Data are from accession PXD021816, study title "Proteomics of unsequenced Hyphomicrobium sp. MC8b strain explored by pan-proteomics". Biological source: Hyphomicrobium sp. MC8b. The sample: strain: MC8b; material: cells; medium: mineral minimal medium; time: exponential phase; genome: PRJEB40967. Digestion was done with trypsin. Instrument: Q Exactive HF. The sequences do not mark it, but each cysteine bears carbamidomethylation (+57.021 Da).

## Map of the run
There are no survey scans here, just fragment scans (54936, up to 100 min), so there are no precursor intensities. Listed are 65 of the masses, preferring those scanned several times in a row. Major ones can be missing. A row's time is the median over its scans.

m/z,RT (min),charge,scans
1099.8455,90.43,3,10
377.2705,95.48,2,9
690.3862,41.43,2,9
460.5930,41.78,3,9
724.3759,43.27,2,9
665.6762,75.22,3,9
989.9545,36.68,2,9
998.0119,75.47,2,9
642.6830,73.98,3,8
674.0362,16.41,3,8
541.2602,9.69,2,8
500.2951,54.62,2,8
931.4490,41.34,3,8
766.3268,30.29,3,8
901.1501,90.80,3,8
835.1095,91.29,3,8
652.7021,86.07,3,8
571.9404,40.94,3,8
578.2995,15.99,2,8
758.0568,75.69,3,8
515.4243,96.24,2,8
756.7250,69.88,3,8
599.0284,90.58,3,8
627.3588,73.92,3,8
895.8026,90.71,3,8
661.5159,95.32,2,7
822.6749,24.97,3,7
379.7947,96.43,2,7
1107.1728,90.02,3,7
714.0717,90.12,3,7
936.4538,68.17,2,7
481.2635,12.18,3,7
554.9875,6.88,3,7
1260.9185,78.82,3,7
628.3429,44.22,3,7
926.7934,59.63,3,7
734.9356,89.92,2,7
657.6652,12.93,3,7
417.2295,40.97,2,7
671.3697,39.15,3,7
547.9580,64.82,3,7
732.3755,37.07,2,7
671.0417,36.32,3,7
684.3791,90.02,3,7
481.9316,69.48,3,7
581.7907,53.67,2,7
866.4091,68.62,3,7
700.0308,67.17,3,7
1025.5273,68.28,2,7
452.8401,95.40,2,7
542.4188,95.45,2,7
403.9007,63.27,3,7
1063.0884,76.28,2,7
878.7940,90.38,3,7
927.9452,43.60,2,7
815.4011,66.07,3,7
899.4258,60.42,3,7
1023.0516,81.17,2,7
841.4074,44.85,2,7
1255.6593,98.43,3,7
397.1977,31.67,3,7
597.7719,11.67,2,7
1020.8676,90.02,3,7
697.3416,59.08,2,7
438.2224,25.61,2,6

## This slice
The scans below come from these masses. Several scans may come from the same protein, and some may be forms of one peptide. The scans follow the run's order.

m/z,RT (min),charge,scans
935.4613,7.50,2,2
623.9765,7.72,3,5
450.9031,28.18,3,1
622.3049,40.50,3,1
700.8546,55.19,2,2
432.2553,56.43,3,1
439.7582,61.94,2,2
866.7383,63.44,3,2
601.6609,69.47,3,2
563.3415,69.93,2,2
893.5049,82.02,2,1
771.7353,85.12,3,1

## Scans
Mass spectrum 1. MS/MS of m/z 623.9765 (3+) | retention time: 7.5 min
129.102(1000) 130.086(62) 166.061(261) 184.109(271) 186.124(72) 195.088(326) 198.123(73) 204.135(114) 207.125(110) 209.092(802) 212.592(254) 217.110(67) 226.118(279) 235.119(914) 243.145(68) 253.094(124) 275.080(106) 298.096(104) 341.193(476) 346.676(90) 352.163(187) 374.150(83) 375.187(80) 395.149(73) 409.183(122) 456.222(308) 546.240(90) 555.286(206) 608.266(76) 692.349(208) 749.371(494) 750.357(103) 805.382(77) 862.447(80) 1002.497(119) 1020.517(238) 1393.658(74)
Candidate: NKPHCNVGTIGHVDHGK, very high
Ions assigned:
204.135 y2 +GK
341.193 y3 +H
456.222 y4 +D
555.286 y5 +V
692.349 y6 +H
346.676 y6 2+
749.371 y7 +G
375.187 y7 2+
862.447 y8 +I
1020.517 y10 +GT
1393.658 y13 +CNV
243.145 b2 +NK
129.102 y1-H2O
130.086 y1-NH3
186.124 y2-H2O
1002.497 y10-H2O
805.382 y15-H2O 2+
226.118 b2-NH3
352.163 internal HVD
374.150 internal CNV
395.149 internal PHC
409.183 internal GHVD

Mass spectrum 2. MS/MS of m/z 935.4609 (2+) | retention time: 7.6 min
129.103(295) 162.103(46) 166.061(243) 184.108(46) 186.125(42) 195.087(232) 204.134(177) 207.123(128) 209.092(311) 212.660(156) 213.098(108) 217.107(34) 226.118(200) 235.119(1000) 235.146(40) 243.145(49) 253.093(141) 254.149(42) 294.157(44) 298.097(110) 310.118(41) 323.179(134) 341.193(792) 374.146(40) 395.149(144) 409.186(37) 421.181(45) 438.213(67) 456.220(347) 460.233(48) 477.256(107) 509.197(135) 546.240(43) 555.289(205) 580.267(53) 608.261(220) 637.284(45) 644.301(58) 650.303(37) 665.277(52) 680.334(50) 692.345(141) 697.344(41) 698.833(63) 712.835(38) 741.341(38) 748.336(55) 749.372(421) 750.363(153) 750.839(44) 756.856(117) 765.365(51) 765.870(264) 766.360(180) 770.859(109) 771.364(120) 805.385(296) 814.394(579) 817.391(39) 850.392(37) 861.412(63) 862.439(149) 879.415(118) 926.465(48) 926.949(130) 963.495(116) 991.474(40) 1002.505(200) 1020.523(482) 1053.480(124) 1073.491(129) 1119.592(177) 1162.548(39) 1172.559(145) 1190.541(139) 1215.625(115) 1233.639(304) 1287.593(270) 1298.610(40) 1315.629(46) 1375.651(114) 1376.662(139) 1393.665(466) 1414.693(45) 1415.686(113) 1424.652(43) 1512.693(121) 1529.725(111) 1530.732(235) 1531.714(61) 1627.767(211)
The same neutral mass as scan 1, in a different charge state and at about the same time. Recurring here: that scan's y3, y4, y5, y6, y7, y8, y10 and y13.
Candidate: NKPHCNVGTIGHVDHGK, very high
Ions assigned:
204.134 y2 +GK
341.193 y3 +H
456.220 y4 +D
555.289 y5 +V
692.345 y6 +H
749.372 y7 +G
862.439 y8 +I
963.495 y9 +T
1020.523 y10 +G
1119.592 y11 +V
1233.639 y12 +N
1393.665 y13 +C
697.344 y13 2+
1530.732 y14 +H
765.870 y14 2+
1627.767 y15 +P
814.394 y15 2+
243.145 b2 +NK
477.256 b4 +PH
637.284 b5 +C
850.392 b7 +NV
1315.629 b12
1414.693 b13 +V
1529.725 b14 +D
765.365 b14 2+
129.103 y1-H2O
186.125 y2-H2O
438.213 y4-H2O
1002.505 y10-H2O
1215.625 y12-H2O
1375.651 y13-H2O
1376.662 y13-NH3
805.385 y15-H2O 2+
226.118 b2-NH3
460.233 b4-NH3
1298.610 b12-NH3
1512.693 b14-NH3
756.856 b14-NH3 2+
926.465 precursor-H2O 2+
926.949 precursor-NH3 2+
195.087 internal GH
207.123 internal PH-CO
235.119 internal PH
253.093 internal DH
294.157 internal GHV
298.097 internal HC
374.146 internal CNV
395.149 internal PHC
409.186 internal GHVD
608.261 internal PHCNV

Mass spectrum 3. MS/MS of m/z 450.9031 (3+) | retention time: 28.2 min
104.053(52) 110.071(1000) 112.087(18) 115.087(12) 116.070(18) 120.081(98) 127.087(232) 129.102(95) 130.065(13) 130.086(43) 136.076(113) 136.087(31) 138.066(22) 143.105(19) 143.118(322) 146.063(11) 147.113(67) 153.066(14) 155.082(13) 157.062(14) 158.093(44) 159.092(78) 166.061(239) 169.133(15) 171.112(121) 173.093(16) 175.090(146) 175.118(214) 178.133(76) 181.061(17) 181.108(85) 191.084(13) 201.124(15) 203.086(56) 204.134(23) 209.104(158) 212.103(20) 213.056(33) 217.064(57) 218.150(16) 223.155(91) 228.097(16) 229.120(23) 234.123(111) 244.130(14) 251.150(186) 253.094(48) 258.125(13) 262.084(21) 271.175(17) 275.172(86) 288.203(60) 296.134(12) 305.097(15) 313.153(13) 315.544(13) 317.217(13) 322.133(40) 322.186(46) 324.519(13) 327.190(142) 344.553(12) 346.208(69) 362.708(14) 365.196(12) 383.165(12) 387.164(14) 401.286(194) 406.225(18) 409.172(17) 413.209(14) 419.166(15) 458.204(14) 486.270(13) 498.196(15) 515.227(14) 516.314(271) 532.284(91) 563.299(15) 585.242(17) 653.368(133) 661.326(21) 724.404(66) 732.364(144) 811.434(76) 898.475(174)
Candidate: IHAM(+15.99)SAAHDLLR, very high
Ions assigned:
175.118 y1 +R
288.203 y2 +L
401.286 y3 +L
516.314 y4 +D
653.368 y5 +H
327.190 y5 2+
724.404 y6 +A
362.708 y6 2+
413.209 y11 3+
251.150 b2 +IH
322.186 b3 +A
158.093 y1-NH3
271.175 y2-NH3
223.155 a2
181.108 internal HA-CO
201.124 internal DL-CO
209.104 internal HA
229.120 internal DL
253.094 internal HD
104.053 imm. M
110.071 imm. H
112.087 imm. R-NH3
Another precursor seems to contribute: AVAEWAGAK, 2+, precursor 451.74. Ions: y1 147.113, b2 171.112, y2 218.150, y3 275.172, y4 346.208, y5 532.284, y6 661.326, y7 732.364

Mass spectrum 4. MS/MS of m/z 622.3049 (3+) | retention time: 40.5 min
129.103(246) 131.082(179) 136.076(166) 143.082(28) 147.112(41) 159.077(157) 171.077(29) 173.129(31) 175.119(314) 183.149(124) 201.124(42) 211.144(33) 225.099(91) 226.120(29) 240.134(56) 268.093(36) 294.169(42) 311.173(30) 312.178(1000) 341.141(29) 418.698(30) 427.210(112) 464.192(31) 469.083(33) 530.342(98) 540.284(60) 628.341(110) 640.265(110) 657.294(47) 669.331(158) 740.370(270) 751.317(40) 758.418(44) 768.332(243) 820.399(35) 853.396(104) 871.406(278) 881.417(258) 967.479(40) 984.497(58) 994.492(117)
Candidate: SAESHQQLLMAELDHR, very high
Ions assigned:
175.119 y1 +R
312.178 y2 +H
427.210 y3 +D
540.284 y4 +L
669.331 y5 +E
740.370 y6 +A
871.406 y7 +M
984.497 y8 +L
159.077 b2 +SA
640.265 b6
768.332 b7 +Q
881.417 b8 +L
994.492 b9 +L
294.169 y2-H2O
853.396 y7-H2O
967.479 y8-NH3
131.082 a2
225.099 internal SH

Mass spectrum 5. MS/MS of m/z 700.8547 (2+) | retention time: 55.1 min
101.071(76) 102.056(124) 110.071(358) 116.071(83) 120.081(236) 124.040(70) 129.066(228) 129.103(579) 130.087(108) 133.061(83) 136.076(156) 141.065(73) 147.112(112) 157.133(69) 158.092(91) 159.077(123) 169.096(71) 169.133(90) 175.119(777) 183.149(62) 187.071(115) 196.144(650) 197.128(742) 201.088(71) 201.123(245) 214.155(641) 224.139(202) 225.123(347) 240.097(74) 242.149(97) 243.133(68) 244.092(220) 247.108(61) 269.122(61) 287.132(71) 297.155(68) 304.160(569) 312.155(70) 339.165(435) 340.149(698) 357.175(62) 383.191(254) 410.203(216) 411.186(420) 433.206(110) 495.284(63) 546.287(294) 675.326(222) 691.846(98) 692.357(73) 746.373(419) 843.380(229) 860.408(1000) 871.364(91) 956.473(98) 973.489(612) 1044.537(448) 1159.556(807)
Candidate: QLDALNAELEER, very high
Ions assigned:
175.119 y1 +R
304.160 y2 +E
433.206 y3 +E
546.287 y4 +L
675.326 y5 +E
746.373 y6 +A
860.408 y7 +N
973.489 y8 +L
1044.537 y9 +A
1159.556 y10 +D
242.149 b2 +QL
357.175 b3 +D
158.092 y1-NH3
287.132 y2-NH3
843.380 y7-NH3
956.473 y8-NH3
224.139 b2-H2O
225.123 b2-NH3
339.165 b3-H2O
340.149 b3-NH3
410.203 b4-H2O
411.186 b4-NH3
101.071 a1
214.155 a2
691.846 precursor-H2O 2+
159.077 internal DA-CO
187.071 internal DA
201.088 internal AE
243.133 internal EL
102.056 imm. E

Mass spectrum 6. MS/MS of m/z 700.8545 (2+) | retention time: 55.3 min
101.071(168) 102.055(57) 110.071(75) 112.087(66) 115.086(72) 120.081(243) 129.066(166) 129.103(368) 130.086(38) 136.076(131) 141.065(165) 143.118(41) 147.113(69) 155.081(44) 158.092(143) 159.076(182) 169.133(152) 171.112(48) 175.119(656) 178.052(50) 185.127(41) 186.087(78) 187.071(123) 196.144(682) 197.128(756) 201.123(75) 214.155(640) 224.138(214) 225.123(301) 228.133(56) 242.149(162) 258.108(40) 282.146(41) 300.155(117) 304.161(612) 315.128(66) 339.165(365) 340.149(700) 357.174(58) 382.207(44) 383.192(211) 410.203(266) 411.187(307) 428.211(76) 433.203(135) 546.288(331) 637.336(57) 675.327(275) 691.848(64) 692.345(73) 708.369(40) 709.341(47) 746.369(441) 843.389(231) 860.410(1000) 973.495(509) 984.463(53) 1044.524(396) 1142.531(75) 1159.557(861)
Same precursor as scan 5 and at about the same time. Shared peaks include that scan's y3, y4, y5, y6, y7, y8, y9 and y10.
Candidate: QLDALNAELEER, very high
Ions assigned:
175.119 y1 +R
304.161 y2 +E
433.203 y3 +E
546.288 y4 +L
675.327 y5 +E
746.369 y6 +A
860.410 y7 +N
973.495 y8 +L
1044.524 y9 +A
1159.557 y10 +D
242.149 b2 +QL
357.174 b3 +D
428.211 b4 +A
158.092 y1-NH3
843.389 y7-NH3
1142.531 y10-NH3
224.138 b2-H2O
225.123 b2-NH3
339.165 b3-H2O
340.149 b3-NH3
410.203 b4-H2O
411.187 b4-NH3
637.336 b6-H2O
708.369 b7-H2O
101.071 a1
214.155 a2
691.848 precursor-H2O 2+
692.345 precursor-NH3 2+
159.076 internal DA-CO
185.127 internal AL
186.087 internal NA
187.071 internal DA
228.133 internal LN
300.155 internal LDA
315.128 internal NAE
102.055 imm. E
112.087 imm. R-NH3

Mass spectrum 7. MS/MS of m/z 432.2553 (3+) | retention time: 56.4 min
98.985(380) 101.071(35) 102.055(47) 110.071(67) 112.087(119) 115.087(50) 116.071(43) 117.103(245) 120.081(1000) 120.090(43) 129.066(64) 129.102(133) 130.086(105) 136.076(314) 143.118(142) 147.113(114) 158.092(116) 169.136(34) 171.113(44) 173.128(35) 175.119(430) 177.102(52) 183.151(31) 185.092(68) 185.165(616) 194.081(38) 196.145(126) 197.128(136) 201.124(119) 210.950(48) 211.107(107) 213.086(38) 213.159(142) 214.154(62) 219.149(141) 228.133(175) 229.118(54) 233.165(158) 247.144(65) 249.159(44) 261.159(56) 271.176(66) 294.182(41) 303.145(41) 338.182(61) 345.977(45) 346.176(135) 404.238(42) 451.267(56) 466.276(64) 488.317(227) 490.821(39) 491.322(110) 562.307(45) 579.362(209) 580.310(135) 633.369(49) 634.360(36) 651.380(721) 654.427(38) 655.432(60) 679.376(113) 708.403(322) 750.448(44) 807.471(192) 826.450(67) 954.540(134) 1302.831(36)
Candidate: VQIFVELYRK, very high
Ions assigned:
147.113 y1 +K
466.276 y3 +YR
579.362 y4 +L
708.403 y5 +E
807.471 y6 +V
404.238 y6 2+
954.540 y7 +F
228.133 b2 +VQ
129.102 y1-H2O
130.086 y1-NH3
211.107 b2-NH3
101.071 imm. Q
102.055 imm. E
112.087 imm. R-NH3
120.081 imm. F
136.076 imm. Y

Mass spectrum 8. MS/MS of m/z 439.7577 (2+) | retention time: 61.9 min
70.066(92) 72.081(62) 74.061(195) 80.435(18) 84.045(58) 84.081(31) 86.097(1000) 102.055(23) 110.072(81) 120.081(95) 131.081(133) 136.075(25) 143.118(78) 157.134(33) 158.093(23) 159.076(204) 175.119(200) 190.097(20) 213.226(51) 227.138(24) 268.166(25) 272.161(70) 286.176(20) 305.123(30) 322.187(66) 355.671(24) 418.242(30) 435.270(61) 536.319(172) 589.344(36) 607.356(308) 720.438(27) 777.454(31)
Candidate: SAITAFLR, low
Ions assigned:
175.119 y1 +R
435.270 y3 +FL
607.356 y5 +TA
720.438 y6 +I
159.076 b2 +SA
272.161 b3 +I
158.093 y1-NH3
418.242 y3-NH3
589.344 y5-H2O
131.081 a2
268.166 internal AIT-H2O
286.176 internal AIT
74.061 imm. T
86.097 imm. L/I
120.081 imm. F

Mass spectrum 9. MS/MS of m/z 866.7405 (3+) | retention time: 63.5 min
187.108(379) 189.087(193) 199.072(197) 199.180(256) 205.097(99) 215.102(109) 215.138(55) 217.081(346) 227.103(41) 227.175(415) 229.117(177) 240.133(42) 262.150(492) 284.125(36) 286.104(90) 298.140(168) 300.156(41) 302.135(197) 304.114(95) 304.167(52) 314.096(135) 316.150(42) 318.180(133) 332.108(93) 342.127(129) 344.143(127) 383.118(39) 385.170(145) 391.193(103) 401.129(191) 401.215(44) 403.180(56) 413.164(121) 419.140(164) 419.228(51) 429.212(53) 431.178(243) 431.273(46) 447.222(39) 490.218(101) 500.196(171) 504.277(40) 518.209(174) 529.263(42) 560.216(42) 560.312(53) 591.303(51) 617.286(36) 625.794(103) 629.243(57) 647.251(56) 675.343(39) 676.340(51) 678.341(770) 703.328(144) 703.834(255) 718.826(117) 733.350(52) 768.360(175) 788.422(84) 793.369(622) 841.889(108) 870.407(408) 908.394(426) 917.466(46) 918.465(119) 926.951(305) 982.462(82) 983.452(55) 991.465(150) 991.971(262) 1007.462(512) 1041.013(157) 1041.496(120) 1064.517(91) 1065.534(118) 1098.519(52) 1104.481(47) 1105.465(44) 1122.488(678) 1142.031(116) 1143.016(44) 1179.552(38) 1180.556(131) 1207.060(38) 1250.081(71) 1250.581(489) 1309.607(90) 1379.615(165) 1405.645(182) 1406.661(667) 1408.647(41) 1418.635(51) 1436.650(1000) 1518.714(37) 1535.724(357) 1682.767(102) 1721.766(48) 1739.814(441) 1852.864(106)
Candidate: VDSSELPTNSSADIEM(+15.99)GNLGHRPR, very low or DLVTM(+15.99)LAYGAEERRSADSAS(+27.99)NQVA, very low
Ions assigned for the first candidate:
1041.013 y19 2+
1250.081 y23 2+
215.102 b2 +VD
302.135 b3 +S
518.209 b5 +SE
1852.864 y17-H2O
284.125 b3-H2O
500.196 b5-H2O
187.108 a2
490.218 a5

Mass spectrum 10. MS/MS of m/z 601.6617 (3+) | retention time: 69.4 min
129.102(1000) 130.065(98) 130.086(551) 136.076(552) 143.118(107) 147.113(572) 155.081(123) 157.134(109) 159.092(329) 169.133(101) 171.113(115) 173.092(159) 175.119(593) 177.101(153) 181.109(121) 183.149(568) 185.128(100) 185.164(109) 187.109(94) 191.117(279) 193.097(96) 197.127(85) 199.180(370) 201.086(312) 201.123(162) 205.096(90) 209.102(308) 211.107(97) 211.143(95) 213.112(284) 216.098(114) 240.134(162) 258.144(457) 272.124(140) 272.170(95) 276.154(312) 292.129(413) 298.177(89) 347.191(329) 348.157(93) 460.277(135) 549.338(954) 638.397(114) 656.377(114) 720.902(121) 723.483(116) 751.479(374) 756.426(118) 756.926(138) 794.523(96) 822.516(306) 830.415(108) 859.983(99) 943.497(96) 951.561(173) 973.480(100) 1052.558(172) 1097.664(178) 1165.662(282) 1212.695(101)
Candidate: not identified

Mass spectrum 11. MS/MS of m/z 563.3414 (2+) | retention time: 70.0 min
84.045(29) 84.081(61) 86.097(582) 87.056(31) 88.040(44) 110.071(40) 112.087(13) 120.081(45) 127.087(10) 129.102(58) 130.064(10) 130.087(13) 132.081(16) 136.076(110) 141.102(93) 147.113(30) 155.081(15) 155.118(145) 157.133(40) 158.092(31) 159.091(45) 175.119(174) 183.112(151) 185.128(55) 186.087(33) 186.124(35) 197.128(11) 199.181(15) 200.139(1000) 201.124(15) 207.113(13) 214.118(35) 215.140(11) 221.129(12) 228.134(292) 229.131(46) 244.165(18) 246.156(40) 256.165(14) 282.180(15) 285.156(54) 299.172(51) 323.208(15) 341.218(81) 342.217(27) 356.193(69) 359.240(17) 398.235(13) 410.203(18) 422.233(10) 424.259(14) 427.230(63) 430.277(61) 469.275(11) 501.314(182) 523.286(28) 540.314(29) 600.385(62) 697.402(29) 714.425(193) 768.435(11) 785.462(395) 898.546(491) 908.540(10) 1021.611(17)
Candidate: NILANVAAIAR, very high
Ions assigned:
175.119 y1 +R
246.156 y2 +A
359.240 y3 +I
430.277 y4 +A
501.314 y5 +A
600.385 y6 +V
714.425 y7 +N
785.462 y8 +A
898.546 y9 +L
228.134 b2 +NI
341.218 b3 +L
158.092 y1-NH3
229.131 y2-NH3
342.217 y3-NH3
697.402 y7-NH3
768.435 y8-NH3
323.208 b3-H2O
87.056 a1
200.139 a2
157.133 internal LA-CO
185.128 internal LA
186.087 internal AN
186.124 internal NV-CO
214.118 internal NV
256.165 internal AAI
285.156 internal ANV
299.172 internal LAN
356.193 internal ANVA
86.097 imm. L/I
112.087 imm. R-NH3

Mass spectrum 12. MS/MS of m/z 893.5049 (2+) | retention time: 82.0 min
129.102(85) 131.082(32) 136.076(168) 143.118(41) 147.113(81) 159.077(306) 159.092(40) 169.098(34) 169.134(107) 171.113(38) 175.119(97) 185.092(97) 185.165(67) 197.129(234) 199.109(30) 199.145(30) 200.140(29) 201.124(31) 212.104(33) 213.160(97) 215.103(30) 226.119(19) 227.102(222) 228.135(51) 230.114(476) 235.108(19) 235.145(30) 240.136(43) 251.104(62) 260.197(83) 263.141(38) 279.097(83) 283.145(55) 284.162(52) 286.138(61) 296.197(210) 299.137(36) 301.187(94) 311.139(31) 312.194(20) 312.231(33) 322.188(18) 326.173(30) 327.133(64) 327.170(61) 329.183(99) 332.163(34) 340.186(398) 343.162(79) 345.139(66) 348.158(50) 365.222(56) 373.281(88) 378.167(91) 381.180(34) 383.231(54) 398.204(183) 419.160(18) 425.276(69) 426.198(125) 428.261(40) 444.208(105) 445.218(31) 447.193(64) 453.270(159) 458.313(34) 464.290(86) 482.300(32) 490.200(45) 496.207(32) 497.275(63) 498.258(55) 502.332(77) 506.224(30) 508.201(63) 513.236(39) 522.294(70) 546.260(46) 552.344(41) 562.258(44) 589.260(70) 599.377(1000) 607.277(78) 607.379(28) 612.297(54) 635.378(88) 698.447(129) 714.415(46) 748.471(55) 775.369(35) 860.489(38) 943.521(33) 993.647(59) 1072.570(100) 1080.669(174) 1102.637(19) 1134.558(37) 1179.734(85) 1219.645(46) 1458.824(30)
Candidate: TGAVDYVSVPVVPEILK, very high
Ions assigned:
147.113 y1 +K
260.197 y2 +L
373.281 y3 +I
599.377 y5 +PE
698.447 y6 +V
993.647 y9 +VPV
1080.669 y10 +S
1179.734 y11 +V
159.077 b2 +TG
230.114 b3 +A
329.183 b4 +V
444.208 b5 +D
607.277 b6 +Y
129.102 y1-H2O
212.104 b3-H2O
426.198 b5-H2O
589.260 b6-H2O
775.369 b8-H2O
131.082 a2
301.187 a4
228.135 internal GAV
284.162 internal SVP
286.138 internal AVD
296.197 internal VPV
326.173 internal VPE
340.186 internal PEI
343.162 internal GAVD
378.167 internal VDY
383.231 internal VSVP
453.270 internal PEIL
522.294 internal PVVPE
635.378 internal PVVPEI
136.076 imm. Y

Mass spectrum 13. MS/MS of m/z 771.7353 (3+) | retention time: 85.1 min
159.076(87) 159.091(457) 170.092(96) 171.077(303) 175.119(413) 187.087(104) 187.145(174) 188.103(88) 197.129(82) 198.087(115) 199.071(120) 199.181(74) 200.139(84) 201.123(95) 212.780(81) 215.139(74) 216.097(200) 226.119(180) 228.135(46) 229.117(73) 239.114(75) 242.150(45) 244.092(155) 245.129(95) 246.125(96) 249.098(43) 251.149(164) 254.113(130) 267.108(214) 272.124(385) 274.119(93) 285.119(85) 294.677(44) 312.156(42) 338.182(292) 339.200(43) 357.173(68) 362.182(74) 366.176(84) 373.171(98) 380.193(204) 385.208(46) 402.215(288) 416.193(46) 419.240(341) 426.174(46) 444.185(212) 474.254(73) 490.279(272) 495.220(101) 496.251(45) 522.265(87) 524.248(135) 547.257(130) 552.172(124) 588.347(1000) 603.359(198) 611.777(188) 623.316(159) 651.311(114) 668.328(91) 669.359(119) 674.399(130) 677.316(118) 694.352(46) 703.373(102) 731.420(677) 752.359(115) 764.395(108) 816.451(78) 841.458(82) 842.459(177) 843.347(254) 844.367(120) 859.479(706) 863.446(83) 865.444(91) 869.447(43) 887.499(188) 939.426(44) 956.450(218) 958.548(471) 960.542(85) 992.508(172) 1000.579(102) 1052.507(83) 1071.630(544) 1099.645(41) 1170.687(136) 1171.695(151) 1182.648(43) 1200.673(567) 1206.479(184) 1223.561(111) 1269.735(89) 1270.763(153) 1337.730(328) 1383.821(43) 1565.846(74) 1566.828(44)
Candidate: QSSWTGVDLHELVQGALAPFR picked at isotope +2, very high
Ions assigned:
175.119 y1 +R
419.240 y3 +PF
490.279 y4 +A
603.359 y5 +L
674.399 y6 +A
731.420 y7 +G
859.479 y8 +Q
958.548 y9 +V
1071.630 y10 +L
1200.673 y11 +E
1337.730 y12 +H
1565.846 y14 +DL
216.097 b2 +QS
402.215 y3-NH3
842.459 y8-NH3
198.087 b2-H2O
199.071 b2-NH3
285.119 b3-H2O
956.450 b9-H2O
547.257 b10-H2O 2+
611.777 b11-H2O 2+
188.103 a2
159.076 internal TG
200.139 internal VQ-CO
201.123 internal DL-CO
228.135 internal VQ
229.117 internal DL
239.114 internal HE-CO
242.150 internal GAL
245.129 internal PF
246.125 internal SW-CO
249.098 internal HE-H2O
251.149 internal LH
267.108 internal HE
272.124 internal GVD
274.119 internal SW
362.182 internal LHE-H2O
366.176 internal DLH
373.171 internal TGVD
380.193 internal LHE
385.208 internal GVDL
495.220 internal DLHE
159.091 imm. W

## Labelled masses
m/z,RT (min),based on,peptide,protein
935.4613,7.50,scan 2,NKPHCNVGTIGHVDHGK,-
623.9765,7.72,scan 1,NKPHCNVGTIGHVDHGK,-
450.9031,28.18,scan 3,IHAM(+15.99)SAAHDLLR,Blue-light-activated histidine kinase (A0A1I7NDD8)
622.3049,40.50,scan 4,SAESHQQLLMAELDHR,Blue-light-activated histidine kinase (A0A1I7NDD8)
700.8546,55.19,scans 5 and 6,QLDALNAELEER,a variant or close relative of Blue-light-activated histidine kinase (A0A1I7NDD8)
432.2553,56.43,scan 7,VQIFVELYRK,Blue-light-activated histidine kinase (A0A1I7NDD8)
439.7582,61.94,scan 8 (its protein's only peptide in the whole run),SAITAFLR (uncertain),"Cytochrome-c peroxidase (N0B1E8), if the peptide is right (rests on one peptide)"
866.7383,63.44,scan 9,VDSSELPTNSSADIEM(+15.99)GNLGHRPR (only a guess),-
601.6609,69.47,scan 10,unknown,-
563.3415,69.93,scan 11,NILANVAAIAR,Blue-light-activated histidine kinase (A0A1I7NDD8)
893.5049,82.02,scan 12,TGAVDYVSVPVVPEILK,Blue-light-activated histidine kinase (A0A1I7NDD8)
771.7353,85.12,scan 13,QSSWTGVDLHELVQGALAPFR picked at isotope +2,Blue-light-activated histidine kinase (A0A1I7NDD8)

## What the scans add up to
- Scans 3, 4, 5, 6, 7, 11, 12 and 13: 7 peptides of Blue-light-activated histidine kinase (SAMN04488557_1676, A0A1I7NDD8, Hyphomicrobium facile) or of its close relatives.